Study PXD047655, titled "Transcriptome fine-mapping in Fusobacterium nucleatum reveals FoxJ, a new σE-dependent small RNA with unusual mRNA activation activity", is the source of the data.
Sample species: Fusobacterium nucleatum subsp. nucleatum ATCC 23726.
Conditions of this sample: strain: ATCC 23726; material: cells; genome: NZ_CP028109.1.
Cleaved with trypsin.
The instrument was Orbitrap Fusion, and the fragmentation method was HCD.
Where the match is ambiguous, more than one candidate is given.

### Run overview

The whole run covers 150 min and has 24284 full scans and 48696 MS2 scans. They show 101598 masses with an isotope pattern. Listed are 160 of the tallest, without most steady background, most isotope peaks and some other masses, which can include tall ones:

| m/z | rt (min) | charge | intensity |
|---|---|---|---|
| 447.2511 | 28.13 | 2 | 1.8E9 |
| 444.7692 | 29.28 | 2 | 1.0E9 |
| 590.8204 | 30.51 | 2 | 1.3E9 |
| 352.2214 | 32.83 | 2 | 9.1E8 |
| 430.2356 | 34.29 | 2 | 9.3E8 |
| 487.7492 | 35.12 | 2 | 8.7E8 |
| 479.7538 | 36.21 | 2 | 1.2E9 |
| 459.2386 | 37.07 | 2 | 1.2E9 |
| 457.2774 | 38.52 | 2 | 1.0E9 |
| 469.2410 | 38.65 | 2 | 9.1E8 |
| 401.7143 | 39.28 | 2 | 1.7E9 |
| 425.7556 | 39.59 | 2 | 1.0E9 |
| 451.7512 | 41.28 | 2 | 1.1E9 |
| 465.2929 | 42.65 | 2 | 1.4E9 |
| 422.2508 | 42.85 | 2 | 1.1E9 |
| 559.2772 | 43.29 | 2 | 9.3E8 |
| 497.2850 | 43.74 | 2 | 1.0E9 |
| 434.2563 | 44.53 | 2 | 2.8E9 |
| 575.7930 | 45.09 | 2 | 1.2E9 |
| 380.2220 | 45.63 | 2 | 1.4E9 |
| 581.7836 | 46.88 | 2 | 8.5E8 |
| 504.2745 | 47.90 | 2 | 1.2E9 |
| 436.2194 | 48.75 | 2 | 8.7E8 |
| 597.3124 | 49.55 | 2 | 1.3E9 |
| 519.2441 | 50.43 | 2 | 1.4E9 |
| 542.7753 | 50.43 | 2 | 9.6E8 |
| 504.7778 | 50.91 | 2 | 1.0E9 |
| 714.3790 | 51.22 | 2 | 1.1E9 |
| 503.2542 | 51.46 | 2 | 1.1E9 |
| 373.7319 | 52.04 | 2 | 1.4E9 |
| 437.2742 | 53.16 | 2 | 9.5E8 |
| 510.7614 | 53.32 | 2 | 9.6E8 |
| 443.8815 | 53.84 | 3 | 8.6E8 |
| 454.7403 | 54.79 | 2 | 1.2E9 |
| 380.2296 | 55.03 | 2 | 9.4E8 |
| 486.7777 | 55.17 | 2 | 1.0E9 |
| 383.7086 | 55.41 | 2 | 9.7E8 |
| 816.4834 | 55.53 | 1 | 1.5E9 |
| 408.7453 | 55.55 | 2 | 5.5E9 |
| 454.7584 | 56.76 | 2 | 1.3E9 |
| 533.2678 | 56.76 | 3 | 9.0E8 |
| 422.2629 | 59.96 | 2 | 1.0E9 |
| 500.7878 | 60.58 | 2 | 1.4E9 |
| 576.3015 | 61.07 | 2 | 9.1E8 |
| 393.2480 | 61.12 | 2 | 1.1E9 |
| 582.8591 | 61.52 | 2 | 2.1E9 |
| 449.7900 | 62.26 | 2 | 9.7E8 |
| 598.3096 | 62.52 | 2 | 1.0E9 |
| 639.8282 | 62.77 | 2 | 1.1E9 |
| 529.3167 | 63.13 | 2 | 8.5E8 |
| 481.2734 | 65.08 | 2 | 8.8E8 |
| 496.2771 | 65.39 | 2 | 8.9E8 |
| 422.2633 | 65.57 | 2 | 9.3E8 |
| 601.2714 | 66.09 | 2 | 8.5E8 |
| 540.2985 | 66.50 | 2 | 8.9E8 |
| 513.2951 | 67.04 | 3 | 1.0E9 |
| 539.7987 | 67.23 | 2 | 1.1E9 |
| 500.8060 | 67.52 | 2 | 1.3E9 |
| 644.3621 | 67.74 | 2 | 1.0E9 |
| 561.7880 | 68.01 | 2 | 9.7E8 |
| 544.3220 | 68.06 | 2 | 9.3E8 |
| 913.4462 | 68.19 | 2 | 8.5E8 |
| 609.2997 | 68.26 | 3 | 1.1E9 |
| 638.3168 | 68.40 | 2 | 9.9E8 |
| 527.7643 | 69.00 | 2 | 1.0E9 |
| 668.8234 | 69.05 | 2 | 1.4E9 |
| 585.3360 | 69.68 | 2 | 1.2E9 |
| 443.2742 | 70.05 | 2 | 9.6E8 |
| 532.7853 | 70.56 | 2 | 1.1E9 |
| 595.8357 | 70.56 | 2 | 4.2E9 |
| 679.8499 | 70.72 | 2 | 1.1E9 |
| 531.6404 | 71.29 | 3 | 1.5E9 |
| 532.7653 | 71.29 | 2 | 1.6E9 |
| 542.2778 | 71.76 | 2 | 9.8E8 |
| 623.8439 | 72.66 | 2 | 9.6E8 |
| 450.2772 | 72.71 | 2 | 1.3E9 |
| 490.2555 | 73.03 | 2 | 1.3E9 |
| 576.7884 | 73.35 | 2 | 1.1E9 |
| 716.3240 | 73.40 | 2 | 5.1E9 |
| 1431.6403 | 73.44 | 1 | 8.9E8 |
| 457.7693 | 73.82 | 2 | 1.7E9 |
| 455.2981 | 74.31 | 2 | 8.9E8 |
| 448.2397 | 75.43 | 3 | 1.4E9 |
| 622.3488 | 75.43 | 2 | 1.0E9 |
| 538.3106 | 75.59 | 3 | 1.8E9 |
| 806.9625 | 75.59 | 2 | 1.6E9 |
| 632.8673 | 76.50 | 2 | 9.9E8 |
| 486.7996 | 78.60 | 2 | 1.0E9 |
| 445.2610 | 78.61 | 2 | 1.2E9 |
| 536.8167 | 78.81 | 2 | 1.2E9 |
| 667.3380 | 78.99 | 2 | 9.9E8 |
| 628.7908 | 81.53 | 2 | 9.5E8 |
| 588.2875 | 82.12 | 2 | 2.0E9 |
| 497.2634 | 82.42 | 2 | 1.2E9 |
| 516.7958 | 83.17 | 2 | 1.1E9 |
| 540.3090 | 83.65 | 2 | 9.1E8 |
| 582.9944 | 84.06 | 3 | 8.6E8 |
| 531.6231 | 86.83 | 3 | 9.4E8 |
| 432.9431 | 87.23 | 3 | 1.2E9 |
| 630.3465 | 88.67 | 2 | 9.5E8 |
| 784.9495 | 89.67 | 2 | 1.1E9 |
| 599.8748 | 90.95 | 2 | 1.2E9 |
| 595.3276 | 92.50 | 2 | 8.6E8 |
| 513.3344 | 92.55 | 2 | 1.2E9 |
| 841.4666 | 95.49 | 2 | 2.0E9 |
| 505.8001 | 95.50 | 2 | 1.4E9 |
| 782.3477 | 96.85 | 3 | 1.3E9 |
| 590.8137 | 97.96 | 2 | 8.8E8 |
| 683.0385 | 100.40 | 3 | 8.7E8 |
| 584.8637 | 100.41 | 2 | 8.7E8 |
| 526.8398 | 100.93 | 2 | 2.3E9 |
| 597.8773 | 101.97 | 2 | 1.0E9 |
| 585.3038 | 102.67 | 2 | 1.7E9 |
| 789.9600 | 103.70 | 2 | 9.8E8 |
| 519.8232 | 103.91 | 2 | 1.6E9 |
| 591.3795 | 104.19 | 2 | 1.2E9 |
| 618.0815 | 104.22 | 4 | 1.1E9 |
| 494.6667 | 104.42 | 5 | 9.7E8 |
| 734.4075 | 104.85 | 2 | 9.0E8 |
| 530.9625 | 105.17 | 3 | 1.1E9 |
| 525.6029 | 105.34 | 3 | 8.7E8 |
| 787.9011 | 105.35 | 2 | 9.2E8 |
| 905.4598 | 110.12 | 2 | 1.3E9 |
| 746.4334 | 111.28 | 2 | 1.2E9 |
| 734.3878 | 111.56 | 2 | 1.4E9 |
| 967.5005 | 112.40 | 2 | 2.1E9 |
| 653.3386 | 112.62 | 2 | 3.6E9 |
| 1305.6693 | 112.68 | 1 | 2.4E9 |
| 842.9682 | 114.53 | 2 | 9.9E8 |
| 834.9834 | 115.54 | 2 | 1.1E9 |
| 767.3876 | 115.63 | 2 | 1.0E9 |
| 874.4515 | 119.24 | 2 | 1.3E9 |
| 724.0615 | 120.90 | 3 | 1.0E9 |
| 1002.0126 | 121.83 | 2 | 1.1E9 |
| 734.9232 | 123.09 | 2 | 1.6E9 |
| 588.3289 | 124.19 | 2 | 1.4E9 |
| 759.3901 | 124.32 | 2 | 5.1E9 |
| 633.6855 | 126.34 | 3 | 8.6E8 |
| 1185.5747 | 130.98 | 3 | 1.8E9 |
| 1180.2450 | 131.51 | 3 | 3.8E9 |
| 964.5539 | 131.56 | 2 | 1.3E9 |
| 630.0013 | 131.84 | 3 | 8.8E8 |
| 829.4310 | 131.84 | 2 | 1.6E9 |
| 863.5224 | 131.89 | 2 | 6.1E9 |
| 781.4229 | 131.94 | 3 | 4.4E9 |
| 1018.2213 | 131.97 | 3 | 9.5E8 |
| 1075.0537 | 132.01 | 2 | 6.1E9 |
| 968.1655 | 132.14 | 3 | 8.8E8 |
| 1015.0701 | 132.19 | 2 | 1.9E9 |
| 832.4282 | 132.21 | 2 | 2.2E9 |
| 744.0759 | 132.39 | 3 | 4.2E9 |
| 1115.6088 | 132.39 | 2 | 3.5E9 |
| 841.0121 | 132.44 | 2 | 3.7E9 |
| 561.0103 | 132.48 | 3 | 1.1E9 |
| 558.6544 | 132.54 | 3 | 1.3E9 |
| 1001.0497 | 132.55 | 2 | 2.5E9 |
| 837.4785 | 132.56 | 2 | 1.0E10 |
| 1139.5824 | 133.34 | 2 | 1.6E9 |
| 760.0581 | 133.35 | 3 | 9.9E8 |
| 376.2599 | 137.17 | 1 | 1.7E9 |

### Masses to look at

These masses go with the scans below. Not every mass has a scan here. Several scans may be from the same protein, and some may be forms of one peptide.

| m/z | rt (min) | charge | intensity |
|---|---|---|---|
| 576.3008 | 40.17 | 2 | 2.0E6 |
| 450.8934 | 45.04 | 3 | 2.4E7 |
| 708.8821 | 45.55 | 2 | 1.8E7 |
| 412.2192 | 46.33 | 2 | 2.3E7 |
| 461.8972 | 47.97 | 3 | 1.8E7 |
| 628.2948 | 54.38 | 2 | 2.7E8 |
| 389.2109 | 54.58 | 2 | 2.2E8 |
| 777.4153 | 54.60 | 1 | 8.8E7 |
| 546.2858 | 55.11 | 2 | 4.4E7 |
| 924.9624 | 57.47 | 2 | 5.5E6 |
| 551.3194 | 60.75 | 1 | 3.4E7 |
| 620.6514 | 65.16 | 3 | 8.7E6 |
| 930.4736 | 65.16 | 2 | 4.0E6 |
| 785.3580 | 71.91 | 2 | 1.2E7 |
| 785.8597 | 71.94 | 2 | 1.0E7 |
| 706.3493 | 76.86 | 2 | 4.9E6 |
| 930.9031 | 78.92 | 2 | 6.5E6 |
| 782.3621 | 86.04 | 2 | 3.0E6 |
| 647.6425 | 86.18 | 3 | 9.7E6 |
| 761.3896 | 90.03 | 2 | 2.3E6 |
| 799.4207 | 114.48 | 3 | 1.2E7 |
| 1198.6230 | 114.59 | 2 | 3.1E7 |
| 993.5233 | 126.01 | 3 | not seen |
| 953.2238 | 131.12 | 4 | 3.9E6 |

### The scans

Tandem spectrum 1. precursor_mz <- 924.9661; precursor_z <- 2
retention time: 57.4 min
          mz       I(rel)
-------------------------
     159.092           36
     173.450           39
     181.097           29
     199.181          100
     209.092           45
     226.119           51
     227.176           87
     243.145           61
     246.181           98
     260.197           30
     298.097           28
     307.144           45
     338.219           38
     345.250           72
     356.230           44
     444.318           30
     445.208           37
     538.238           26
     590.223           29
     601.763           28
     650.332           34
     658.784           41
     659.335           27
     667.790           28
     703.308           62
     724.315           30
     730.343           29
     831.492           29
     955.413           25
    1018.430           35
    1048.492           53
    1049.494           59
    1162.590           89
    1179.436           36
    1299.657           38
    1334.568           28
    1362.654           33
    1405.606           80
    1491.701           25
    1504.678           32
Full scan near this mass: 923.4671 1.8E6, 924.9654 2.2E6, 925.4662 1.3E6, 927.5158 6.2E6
Putative IDs:
1) LIYC(cam)HSEDTTNAVVVK: 99%
From: Uncharacterized protein (HMPREF0397_1323, D5RDN8)
Peak annotations: 199.181 (a2), 246.181 (y2), 1162.590 (y11), 227.176 (b2), 1405.606 (b12), 345.250 (y3), 703.308 (b12(2+)), 658.784 (b11-18(2+)), 1299.657 (y12), 1018.430 (b8), 650.332 (y12(2+)), 1504.678 (b13), 444.318 (y4), 730.343 (y13(2+)), 831.492 (y8), 1334.568 (b11), 298.097 (internal-C(cam)H), 667.790 (b11(2+)), 601.763 (b10-18(2+))

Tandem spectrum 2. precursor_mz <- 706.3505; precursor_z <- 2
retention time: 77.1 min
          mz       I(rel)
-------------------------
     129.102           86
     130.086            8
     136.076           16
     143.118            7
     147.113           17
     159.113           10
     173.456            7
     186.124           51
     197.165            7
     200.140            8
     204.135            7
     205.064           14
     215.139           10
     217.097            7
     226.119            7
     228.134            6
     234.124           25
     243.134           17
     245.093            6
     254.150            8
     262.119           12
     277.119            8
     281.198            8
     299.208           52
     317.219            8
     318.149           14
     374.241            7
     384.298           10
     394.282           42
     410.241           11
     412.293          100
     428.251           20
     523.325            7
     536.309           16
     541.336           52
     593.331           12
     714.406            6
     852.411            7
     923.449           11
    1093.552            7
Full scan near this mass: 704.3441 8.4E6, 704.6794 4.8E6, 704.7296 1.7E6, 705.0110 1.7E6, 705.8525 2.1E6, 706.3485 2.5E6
Putative IDs:
1) M(ox)GLGIAYENELGK isolated at M+1: 90%
From: Autotransporter beta-domain protein (HMPREF0397_1283, D5RDJ8)
Peak annotations: 129.102 (y1-18), 299.208 (y3-18), 186.124 (y2-18), 428.251 (y4-18), 147.113 (y1), 136.076 (Y immonium), 318.149 (b3), 205.064 (b2), 923.449 (y8), 130.086 (y1-17), 254.150 (b3-64), 317.219 (y3), 204.135 (y2), 1093.552 (y10), 852.411 (y7)

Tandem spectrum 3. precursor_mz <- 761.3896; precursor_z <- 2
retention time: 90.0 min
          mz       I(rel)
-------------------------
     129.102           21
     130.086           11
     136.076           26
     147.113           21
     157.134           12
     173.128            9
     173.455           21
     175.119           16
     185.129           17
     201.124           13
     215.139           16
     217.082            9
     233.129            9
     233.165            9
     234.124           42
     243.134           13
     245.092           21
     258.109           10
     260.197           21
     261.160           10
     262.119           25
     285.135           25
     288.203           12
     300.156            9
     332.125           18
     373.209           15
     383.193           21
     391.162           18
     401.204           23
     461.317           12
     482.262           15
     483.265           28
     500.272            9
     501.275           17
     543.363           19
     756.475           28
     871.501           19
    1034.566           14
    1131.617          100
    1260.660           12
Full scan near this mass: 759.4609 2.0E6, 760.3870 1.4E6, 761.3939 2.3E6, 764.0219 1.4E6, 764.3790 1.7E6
Putative IDs:
1) NFEPYDNVAIIAR: 98%
From: DNA 3'-5' helicase (HMPREF0397_0882, D5RCE7)
Peak annotations: 1131.617 (y10), 234.124 (a2), 756.475 (y7), 136.076 (Y immonium), 262.119 (b2), 245.092 (b2-17), 543.363 (y5), 871.501 (y8), 391.162 (b3), 185.129 (internal-AI), 175.119 (y1), 1034.566 (y9), 1260.660 (y11), 157.134 (internal-AI-28)

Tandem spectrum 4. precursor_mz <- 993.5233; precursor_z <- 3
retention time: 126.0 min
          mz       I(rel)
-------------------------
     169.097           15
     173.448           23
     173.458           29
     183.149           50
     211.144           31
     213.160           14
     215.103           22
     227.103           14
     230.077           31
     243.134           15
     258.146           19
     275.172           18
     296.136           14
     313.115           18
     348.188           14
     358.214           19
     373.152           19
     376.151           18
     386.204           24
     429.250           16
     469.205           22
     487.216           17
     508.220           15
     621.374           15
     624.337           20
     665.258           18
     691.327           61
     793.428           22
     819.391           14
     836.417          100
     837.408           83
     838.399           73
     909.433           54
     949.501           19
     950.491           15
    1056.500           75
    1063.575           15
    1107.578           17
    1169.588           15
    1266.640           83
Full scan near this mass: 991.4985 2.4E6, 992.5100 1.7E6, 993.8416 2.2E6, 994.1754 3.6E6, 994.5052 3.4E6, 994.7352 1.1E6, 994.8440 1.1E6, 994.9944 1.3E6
Putative IDs: unassigned

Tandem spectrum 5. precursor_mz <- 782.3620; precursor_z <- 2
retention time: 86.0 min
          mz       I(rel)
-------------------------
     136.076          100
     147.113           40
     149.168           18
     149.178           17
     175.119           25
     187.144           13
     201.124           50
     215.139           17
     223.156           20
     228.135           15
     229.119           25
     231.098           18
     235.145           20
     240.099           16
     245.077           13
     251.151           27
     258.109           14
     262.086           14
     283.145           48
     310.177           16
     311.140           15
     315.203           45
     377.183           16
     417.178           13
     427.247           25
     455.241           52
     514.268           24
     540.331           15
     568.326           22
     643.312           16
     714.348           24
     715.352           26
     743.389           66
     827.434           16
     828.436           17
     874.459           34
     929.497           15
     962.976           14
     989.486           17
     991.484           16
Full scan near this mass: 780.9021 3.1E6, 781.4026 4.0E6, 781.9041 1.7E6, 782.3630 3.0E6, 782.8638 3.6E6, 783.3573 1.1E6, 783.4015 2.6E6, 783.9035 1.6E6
Putative IDs: no confident match

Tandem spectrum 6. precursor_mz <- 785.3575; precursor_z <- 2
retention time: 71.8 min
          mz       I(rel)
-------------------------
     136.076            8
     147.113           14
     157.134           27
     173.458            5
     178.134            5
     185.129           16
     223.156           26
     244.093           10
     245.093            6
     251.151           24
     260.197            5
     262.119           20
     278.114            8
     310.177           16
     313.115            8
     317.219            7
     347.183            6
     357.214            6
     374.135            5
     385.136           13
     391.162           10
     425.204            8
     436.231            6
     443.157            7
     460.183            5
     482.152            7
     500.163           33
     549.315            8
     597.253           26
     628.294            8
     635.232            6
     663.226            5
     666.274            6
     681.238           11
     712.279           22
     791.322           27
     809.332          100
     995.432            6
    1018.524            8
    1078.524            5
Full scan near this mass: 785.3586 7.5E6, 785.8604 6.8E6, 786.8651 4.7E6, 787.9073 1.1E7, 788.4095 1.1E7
Putative IDs:
1) AIFNESVPN(deam)GDDYK: 99%
From: Uncharacterized protein (HMPREF0397_1323, D5RDN8)
Peak annotations: 809.332 (y7), 500.163 (internal-PN(deam)GDD), 157.134 (a2), 791.322 (y7-18), 597.253 (y5), 712.279 (y6), 262.119 (internal-FN), 185.129 (b2), 310.177 (y2), 147.113 (y1), 385.136 (internal-PN(deam)GD), 391.162 (internal-FNE), 244.093 (internal-NE), 136.076 (Y immonium), 425.204 (y3), 995.432 (y9), 663.226 (internal-PN(deam)GDDY)

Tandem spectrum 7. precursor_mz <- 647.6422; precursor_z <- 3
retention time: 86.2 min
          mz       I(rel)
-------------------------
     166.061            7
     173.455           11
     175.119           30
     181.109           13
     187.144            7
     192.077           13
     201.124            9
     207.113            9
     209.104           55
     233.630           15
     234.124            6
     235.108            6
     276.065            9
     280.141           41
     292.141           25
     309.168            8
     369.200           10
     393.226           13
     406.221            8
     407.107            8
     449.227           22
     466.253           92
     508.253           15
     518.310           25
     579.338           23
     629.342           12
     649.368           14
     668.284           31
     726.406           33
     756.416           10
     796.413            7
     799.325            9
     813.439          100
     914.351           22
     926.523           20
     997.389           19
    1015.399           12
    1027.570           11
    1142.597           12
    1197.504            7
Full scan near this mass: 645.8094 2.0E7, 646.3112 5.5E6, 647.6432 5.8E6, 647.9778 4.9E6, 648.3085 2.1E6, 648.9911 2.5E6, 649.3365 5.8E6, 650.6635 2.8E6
Putative IDs:
1) AHAIDC(cam)MDTISFLPH(cam)R: 90%
From: L-lactate dehydrogenase (ldh, Q8RED8)
Peak annotations: 813.439 (y6), 466.253 (y3), 209.104 (b2), 280.141 (b3), 726.406 (y5), 668.284 (b6), 175.119 (y1), 292.141 (internal-PH(cam)), 579.338 (y4), 914.351 (b8), 449.227 (y3-17), 926.523 (y7), 997.389 (b9-18), 508.253 (b5), 233.630 (y3(2+)), 181.109 (a2), 393.226 (b4), 1142.597 (y9), 1015.399 (b9), 1027.570 (y8), 369.200 (y2), 207.113 (internal-SF-28), 201.124 (internal-IS), 276.065 (internal-DC(cam)), 799.325 (b7), 407.107 (internal-DC(cam)M), 1197.504 (b11-18), 796.413 (y6-17), 235.108 (internal-SF)

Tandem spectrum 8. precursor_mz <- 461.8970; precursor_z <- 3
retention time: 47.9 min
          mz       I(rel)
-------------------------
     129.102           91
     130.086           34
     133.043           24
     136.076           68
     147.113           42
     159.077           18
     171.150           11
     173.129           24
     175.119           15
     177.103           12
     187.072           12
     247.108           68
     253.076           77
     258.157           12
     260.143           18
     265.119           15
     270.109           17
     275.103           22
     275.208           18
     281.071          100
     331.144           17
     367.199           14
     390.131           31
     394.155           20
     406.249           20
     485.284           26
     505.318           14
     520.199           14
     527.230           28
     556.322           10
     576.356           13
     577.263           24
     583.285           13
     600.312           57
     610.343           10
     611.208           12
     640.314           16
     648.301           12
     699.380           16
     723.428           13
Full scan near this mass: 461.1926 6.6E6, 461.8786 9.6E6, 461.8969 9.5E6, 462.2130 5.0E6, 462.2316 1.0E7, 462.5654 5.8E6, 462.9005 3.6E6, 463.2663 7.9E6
Putative IDs:
1) KGFEDAC(cam)AVMKK: 99%
From: L-lactate dehydrogenase (ldh, Q8RED8)
Peak annotations: 129.102 (y1-18), 147.113 (y1), 130.086 (y1-17), 133.043 (C(cam) immonium), 577.263 (b5), 406.249 (y3), 275.208 (y2), 505.318 (y4), 576.356 (y5), 648.301 (b6)

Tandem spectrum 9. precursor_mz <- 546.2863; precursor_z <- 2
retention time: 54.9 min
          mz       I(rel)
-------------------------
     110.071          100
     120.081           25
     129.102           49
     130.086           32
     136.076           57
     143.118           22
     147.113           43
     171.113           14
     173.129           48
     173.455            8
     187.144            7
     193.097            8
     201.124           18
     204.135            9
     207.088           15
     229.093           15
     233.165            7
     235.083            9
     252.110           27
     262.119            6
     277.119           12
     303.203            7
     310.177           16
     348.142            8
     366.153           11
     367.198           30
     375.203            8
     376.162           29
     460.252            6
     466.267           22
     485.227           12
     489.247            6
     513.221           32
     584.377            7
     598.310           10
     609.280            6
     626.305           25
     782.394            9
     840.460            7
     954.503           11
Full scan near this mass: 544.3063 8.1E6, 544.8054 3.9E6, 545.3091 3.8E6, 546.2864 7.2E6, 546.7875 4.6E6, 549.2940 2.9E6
Putative IDs:
1) HNNFIVGYK: 99%
From: Uncharacterized protein (HMPREF0397_1323, D5RDN8)
Peak annotations: 110.071 (H immonium), 136.076 (Y immonium), 129.102 (y1-18), 147.113 (y1), 130.086 (y1-17), 513.221 (b4), 367.198 (y3), 376.162 (internal-NNF), 252.110 (b2), 626.305 (b5), 120.081 (F immonium), 466.267 (y4), 310.177 (y2), 229.093 (internal-NN), 485.227 (a4), 366.153 (b3), 954.503 (y8), 598.310 (a5), 782.394 (b7), 235.083 (b2-17), 375.203 (internal-NFI), 348.142 (b3-18), 840.460 (y7), 489.247 (internal-NNFI), 262.119 (internal-NF), 609.280 (b5-17)

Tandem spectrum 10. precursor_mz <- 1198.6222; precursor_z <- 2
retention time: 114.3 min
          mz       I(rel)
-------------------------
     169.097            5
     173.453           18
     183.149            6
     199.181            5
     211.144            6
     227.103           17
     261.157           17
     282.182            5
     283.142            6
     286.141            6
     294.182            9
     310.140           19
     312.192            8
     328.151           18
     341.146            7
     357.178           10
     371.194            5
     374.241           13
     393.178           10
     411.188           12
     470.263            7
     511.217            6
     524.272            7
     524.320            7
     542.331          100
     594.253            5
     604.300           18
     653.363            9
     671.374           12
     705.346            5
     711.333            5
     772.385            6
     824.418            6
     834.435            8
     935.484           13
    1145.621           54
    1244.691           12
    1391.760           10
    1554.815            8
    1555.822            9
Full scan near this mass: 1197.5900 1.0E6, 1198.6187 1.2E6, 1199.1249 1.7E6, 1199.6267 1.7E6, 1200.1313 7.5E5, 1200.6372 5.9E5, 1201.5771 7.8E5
Putative IDs:
1) VSNPETTLYFVPITYEPALGGK: 90%
From: Uncharacterized protein (HMPREF0397_1323, D5RDN8)
Peak annotations: 542.331 (y6), 1145.621 (y11), 310.140 (internal-PET-18), 604.300 (internal-PITYE), 328.151 (internal-PET), 261.157 (y3), 227.103 (internal-PE), 374.241 (y4), 935.484 (y9), 671.374 (y7), 1244.691 (y12), 1391.760 (y13), 294.182 (internal-PIT-18), 653.363 (y7-18), 1555.822 (y14 isotope), 834.435 (y8), 312.192 (internal-PIT), 1554.815 (y14), 341.146 (internal-NPE), 183.149 (internal-PI-28), 211.144 (internal-PI), 824.418 (b8-18), 283.142 (b3-18), 711.333 (b7-18), 705.346 (internal-PETTLY), 169.097 (b2-18), 282.182 (internal-PAL)

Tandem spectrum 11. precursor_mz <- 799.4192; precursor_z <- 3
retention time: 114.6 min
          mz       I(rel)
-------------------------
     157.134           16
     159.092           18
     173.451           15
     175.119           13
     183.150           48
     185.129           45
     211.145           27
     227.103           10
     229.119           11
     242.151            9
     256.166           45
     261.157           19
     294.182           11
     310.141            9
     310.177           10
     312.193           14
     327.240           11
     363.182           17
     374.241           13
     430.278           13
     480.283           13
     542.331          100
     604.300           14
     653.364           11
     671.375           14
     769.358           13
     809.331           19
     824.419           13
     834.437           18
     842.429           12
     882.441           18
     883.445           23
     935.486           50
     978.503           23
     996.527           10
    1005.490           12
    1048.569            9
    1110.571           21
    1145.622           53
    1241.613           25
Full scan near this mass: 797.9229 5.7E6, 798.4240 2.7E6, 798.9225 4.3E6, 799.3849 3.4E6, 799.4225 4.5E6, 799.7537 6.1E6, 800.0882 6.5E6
The same neutral mass as scan 10, at another charge and at about the same time. The peaks in common include scan 10's y3, y4, y6, y7, y8, y9 and y11.
Putative IDs:
1) VSNPETTLYFVPITYEPALGGK: 90%
From: Uncharacterized protein (HMPREF0397_1323, D5RDN8)
Peak annotations: 542.331 (y6), 1145.622 (y11), 935.486 (y9), 261.157 (y3), 834.437 (y8), 312.193 (internal-PIT), 671.375 (y7), 604.300 (internal-PITYE), 374.241 (y4), 824.419 (b8-18), 1005.490 (b9), 842.429 (b8), 294.182 (internal-PIT-18), 653.364 (y7-18), 242.151 (internal-ALG), 1048.569 (y10)
Another precursor seems to contribute: LAAVMNILC(cam)EGLYK, 2+, precursor 797.92. Ions: 185.129 (b2), 256.166 (b3), 310.177 (y2), 480.283 (y4), 769.358 (y6), 882.441 (y7)

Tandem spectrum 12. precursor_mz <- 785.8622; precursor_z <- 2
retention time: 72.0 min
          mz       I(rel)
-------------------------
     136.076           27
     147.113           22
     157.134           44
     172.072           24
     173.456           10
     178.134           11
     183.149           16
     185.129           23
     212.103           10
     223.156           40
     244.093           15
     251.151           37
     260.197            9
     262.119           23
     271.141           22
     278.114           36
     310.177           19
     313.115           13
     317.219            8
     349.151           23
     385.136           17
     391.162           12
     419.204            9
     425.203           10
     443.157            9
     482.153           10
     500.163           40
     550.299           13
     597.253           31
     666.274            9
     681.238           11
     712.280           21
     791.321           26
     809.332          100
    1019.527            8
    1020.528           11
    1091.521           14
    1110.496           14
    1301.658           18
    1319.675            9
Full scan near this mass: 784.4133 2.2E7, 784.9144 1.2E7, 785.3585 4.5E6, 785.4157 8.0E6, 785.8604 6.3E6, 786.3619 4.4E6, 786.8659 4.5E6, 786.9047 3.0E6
Putative IDs:
1) AIFNESVPN(deam)GDDYK isolated at M+1: 65%
From: Uncharacterized protein (HMPREF0397_1323, D5RDN8), if the peptide is right
Peak annotations: 809.332 (y7), 157.134 (a2), 500.163 (internal-PN(deam)GDD), 597.253 (y5), 136.076 (Y immonium), 791.321 (y7-18), 185.129 (b2), 147.113 (y1), 712.280 (y6), 310.177 (y2), 385.136 (internal-PN(deam)GD), 391.162 (internal-FNE), 425.203 (y3)

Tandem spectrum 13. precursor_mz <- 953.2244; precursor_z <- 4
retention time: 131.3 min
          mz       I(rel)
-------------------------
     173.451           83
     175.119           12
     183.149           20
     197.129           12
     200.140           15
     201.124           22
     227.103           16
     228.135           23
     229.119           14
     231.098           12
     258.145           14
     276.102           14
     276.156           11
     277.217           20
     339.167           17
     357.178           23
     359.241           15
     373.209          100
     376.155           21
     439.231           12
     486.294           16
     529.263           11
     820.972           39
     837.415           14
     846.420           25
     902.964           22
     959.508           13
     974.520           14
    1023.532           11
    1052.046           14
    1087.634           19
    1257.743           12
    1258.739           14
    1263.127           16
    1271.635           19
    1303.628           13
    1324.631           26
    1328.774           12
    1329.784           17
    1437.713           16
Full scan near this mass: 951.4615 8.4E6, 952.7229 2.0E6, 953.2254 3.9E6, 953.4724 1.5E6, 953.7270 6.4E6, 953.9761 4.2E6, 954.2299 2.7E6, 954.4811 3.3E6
Putative IDs:
1) VGIVGIGHVGSHC(cam)ALSM(ox)LLQGVC(cam)DEMVLM(ox)DIIPEK: 85%
From: L-lactate dehydrogenase (ldh, Q8RED8)
Peak annotations: 373.209 (y3), 846.420 (b17(2+)), 228.135 (internal-GIG), 902.964 (b18(2+)), 376.155 (internal-LM(ox)D), 486.294 (y4), 837.415 (b17-18(2+)), 974.520 (y8), 1052.046 (b21(2+)), 258.145 (y2-18), 1303.628 (b25(2+)), 959.508 (b19(2+)), 1023.532 (b20(2+)), 276.156 (y2)

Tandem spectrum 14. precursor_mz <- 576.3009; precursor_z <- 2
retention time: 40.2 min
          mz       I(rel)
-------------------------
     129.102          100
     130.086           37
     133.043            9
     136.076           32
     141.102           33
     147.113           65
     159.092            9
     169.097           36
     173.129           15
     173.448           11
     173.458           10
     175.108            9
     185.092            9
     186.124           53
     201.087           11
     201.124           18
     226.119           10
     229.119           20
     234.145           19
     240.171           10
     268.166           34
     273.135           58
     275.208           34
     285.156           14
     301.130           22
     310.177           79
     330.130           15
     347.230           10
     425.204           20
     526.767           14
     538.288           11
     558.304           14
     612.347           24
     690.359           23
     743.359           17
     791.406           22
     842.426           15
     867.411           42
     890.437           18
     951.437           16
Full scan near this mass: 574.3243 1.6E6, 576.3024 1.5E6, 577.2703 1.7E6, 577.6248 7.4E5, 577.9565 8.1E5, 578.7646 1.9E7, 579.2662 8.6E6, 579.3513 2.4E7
Putative IDs:
1) KGDIEAIDYK: 99%
From: a variant or close relative of DNA 3'-5' helicase (HMPREF0397_0882, D5RCE7)
Peak annotations: 129.102 (y1-18), 310.177 (y2), 147.113 (y1), 186.124 (b2), 130.086 (y1-17), 169.097 (b2-17), 136.076 (Y immonium), 425.204 (y3), 842.426 (b8), 538.288 (y4)

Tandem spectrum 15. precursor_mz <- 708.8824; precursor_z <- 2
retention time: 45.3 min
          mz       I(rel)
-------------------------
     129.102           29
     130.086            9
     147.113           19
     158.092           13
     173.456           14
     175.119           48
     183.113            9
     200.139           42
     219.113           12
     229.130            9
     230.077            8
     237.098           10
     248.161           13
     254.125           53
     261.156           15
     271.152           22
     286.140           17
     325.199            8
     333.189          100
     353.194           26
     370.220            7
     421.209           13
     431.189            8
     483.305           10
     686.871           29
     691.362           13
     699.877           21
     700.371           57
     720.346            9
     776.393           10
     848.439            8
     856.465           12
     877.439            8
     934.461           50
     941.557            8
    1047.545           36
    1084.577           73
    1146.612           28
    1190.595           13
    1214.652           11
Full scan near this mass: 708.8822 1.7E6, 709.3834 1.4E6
Putative IDs:
1) NRVIGTGTGLDSAR: 99%
From: L-lactate dehydrogenase (ldh, Q8RED8)
Peak annotations: 333.189 (y3), 1084.577 (b11), 700.371 (prec-17(2+)), 254.125 (b2-17), 934.461 (y10), 175.119 (y1), 1047.545 (y11), 1146.612 (y12), 353.194 (b3-17), 271.152 (b2), 699.877 (prec-18(2+)), 286.140 (internal-GLD), 158.092 (y1-17), 856.465 (b9), 776.393 (y8), 483.305 (b4), 229.130 (y2-17), 877.439 (y9), 431.189 (y4-17), 370.220 (b3)

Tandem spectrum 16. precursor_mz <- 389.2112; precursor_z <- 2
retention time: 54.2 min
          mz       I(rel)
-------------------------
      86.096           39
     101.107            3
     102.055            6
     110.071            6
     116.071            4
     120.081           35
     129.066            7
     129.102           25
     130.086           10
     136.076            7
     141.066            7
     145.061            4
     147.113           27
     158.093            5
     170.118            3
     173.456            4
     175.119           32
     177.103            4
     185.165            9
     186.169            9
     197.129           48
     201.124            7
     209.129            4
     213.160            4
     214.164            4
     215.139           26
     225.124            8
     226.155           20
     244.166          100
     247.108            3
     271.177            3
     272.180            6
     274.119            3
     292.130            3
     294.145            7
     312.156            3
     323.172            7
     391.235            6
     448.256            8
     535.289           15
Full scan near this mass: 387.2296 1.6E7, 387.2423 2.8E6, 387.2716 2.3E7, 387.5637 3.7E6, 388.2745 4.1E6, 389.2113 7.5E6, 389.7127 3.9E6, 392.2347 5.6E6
Putative IDs:
1) ELSGFPK: 95%
From: L-lactate dehydrogenase (ldh, Q8RED8)
Peak annotations: 244.166 (y2), 86.096 (L/I immonium), 120.081 (F immonium), 147.113 (y1), 215.139 (a2), 129.102 (y1-18), 226.155 (y2-18), 535.289 (y5), 130.086 (y1-17), 448.256 (y4), 225.124 (b2-18), 201.124 (internal-LS), 102.055 (a1), 391.235 (y3), 145.061 (internal-SG), 312.156 (b3-18), 101.107 (K immonium), 274.119 (internal-SGF-18), 292.130 (internal-SGF)

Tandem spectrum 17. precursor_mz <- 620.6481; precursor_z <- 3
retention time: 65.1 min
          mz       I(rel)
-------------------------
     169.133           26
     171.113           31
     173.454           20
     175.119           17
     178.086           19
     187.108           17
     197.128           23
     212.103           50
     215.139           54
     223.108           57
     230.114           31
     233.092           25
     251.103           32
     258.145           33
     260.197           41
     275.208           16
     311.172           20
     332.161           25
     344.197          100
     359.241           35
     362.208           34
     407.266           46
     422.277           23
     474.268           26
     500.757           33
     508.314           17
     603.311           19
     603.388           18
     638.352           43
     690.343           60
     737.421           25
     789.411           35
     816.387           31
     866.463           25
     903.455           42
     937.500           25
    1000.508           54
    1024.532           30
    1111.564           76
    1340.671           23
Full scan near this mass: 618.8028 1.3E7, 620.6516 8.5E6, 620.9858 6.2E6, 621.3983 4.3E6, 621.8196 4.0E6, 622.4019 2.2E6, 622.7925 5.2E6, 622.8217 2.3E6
Putative IDs:
1) YSVAVTQSSAEVSEFKK: 90%
From: Uncharacterized protein (HMPREF0397_1323, D5RDN8)
Peak annotations: 1111.564 (y10), 223.108 (a2), 638.352 (y5), 258.145 (internal-SVA), 251.103 (b2), 1024.532 (y9), 937.500 (y8), 332.161 (b3-18), 233.092 (b2-18), 866.463 (y7), 737.421 (y6), 422.277 (y3), 1340.671 (y12), 603.311 (b6-18), 275.208 (y2)

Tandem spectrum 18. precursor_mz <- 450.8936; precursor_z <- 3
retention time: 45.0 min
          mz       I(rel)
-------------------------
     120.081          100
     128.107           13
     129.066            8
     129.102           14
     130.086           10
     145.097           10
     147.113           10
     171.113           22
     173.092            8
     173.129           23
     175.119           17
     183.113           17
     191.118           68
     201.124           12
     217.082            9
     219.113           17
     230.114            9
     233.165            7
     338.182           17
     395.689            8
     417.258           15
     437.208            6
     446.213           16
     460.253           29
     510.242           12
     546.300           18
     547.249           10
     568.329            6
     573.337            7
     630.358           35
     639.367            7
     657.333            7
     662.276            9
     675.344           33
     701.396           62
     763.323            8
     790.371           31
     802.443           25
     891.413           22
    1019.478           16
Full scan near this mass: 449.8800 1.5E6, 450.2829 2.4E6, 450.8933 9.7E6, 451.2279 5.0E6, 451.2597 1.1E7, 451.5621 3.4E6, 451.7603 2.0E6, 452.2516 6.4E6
Putative IDs:
1) AFLGATDEENRK: 99%
From: Uncharacterized protein (HMPREF0397_1323, D5RDN8)
Peak annotations: 120.081 (F immonium), 191.118 (a2), 675.344 (y5), 790.371 (y6), 460.253 (b5), 171.113 (internal-LG), 891.413 (y7), 546.300 (y4), 219.113 (b2), 1019.478 (y9), 446.213 (y7(2+)), 417.258 (y3), 129.102 (y1-18), 510.242 (y9(2+)), 145.097 (internal-AT-28), 147.113 (y1), 130.086 (y1-17), 230.114 (internal-GAT), 217.082 (internal-TD), 395.689 (y6(2+)), 129.066 (internal-GA), 173.092 (internal-AT), 657.333 (y5-18), 437.208 (y7-18(2+))
Another precursor seems to contribute: VTAGIGVER, 2+, precursor 451.26. Ions: 175.119 (y1), 201.124 (b2), 573.337 (y5), 630.358 (y6), 701.396 (y7), 802.443 (y8)

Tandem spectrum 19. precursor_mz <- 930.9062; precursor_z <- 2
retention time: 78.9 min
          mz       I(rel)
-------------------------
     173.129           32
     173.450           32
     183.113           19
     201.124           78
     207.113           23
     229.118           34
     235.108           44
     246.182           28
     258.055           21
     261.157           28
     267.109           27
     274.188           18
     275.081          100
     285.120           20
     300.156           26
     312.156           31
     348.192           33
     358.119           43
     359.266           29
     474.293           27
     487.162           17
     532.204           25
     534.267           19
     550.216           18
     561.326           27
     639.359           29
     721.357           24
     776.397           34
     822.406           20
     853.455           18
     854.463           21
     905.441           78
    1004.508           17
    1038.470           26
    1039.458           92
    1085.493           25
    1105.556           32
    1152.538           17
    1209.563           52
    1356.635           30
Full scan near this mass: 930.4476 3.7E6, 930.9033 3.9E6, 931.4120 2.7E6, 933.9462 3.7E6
Putative IDs:
1) NC(cam)TEFGIGC(cam)TC(cam)SN(deam)LVK: 99%
From: L-lactate dehydrogenase (ldh, Q8RED8)
Peak annotations: 275.081 (b2), 1039.458 (y9), 201.124 (internal-N(deam)L-28), 1209.563 (y11), 358.119 (b3-18), 229.118 (internal-N(deam)L), 1356.635 (y12), 359.266 (y3), 246.182 (y2), 474.293 (y4), 561.326 (y5), 721.357 (y6), 258.055 (b2-17), 822.406 (y7), 487.162 (b4-18), 1152.538 (y10)

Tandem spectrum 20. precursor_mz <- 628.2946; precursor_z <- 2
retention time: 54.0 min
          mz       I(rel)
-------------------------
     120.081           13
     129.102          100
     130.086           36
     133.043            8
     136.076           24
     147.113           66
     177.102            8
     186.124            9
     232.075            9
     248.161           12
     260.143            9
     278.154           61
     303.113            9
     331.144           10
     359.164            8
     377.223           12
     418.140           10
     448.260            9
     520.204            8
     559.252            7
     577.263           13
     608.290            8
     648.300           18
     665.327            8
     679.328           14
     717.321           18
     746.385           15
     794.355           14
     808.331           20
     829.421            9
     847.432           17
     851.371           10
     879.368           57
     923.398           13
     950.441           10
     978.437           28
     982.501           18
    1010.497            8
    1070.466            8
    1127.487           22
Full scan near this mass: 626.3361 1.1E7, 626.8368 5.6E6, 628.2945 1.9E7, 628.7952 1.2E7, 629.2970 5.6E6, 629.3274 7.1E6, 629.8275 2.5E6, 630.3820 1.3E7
Relative to scan 8, this peptide measures about 128.09 Da lighter. Recurring here: that scan's b5, b6 and y1. Shifted by that mass: that scan's y3 to 278.154 (y2 here), y4 to 377.223 (y3 here), y5 to 448.260 (y4 here).
Putative IDs:
1) KGFEDAC(cam)AVMK: 99%
From: L-lactate dehydrogenase (ldh, Q8RED8)
Peak annotations: 129.102 (y1-18), 147.113 (y1), 278.154 (y2), 879.368 (b8), 130.086 (y1-17), 978.437 (b9), 1127.487 (y10), 808.331 (b7), 648.300 (b6), 794.355 (y7), 679.328 (y6), 120.081 (F immonium), 577.263 (b5), 923.398 (y8), 377.223 (y3), 851.371 (a8), 950.441 (a9), 418.140 (internal-DAC(cam)A), 331.144 (internal-C(cam)AV), 448.260 (y4), 303.113 (internal-AC(cam)A), 232.075 (internal-AC(cam)), 260.143 (y2-18), 186.124 (b2), 608.290 (y5), 133.043 (C(cam) immonium), 1070.466 (y9), 559.252 (b5-18)

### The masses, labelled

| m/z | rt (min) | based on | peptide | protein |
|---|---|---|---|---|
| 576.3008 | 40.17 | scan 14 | KGDIEAIDYK | a variant or close relative of DNA 3'-5' helicase (D5RCE7) |
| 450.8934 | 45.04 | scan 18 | AFLGATDEENRK | Uncharacterized protein (D5RDN8) |
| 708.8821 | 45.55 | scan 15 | NRVIGTGTGLDSAR | ldh |
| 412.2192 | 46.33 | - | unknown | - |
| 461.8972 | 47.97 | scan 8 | KGFEDAC(cam)AVMKK | ldh |
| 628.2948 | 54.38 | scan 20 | KGFEDAC(cam)AVMK | ldh |
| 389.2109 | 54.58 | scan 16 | ELSGFPK | ldh |
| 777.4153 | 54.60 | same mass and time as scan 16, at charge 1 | ELSGFPK | ldh |
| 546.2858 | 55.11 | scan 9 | HNNFIVGYK | Uncharacterized protein (D5RDN8) |
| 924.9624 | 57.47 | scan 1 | LIYC(cam)HSEDTTNAVVVK | Uncharacterized protein (D5RDN8) |
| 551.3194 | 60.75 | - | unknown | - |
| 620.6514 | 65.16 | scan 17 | YSVAVTQSSAEVSEFKK | Uncharacterized protein (D5RDN8) |
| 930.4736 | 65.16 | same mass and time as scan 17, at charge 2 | YSVAVTQSSAEVSEFKK | Uncharacterized protein (D5RDN8) |
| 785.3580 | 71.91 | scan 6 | AIFNESVPN(deam)GDDYK | Uncharacterized protein (D5RDN8) |
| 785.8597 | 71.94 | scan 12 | AIFNESVPN(deam)GDDYK isolated at M+1 (uncertain) | Uncharacterized protein (D5RDN8), if the peptide is right |
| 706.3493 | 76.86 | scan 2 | M(ox)GLGIAYENELGK isolated at M+1 | Autotransporter beta-domain protein (D5RDJ8) |
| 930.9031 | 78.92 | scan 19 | NC(cam)TEFGIGC(cam)TC(cam)SN(deam)LVK | ldh |
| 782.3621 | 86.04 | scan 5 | unknown | - |
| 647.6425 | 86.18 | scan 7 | AHAIDC(cam)MDTISFLPH(cam)R | ldh |
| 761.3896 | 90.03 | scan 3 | NFEPYDNVAIIAR | DNA 3'-5' helicase (D5RCE7) |
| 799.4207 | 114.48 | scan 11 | VSNPETTLYFVPITYEPALGGK | Uncharacterized protein (D5RDN8) |
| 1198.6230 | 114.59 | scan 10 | VSNPETTLYFVPITYEPALGGK | Uncharacterized protein (D5RDN8) |
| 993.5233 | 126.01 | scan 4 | unknown | - |
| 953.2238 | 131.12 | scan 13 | VGIVGIGHVGSHC(cam)ALSM(ox)LLQGVC(cam)DEMVLM(ox)DIIPEK | ldh |

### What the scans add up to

- Scans 1, 6, 9, 10, 11, 17 and 18: 6 peptides of Uncharacterized protein (HMPREF0397_1323, D5RDN8). These scans cover residues 10-21, 28-57, 61-69, 108-129 and 132-148 of its 154 residues. Scan 12 may belong here too.
- Scans 3 and 14: 2 peptides of DNA 3'-5' helicase (HMPREF0397_0882, D5RCE7) or of its close relatives.
- Scans 7, 8, 13, 15, 16, 19 and 20: 7 peptides of L-lactate dehydrogenase (ldh, Q8RED8). These scans cover residues 7-41, 44-59, 132-152, 229-244 and 296-307 of its 318 residues.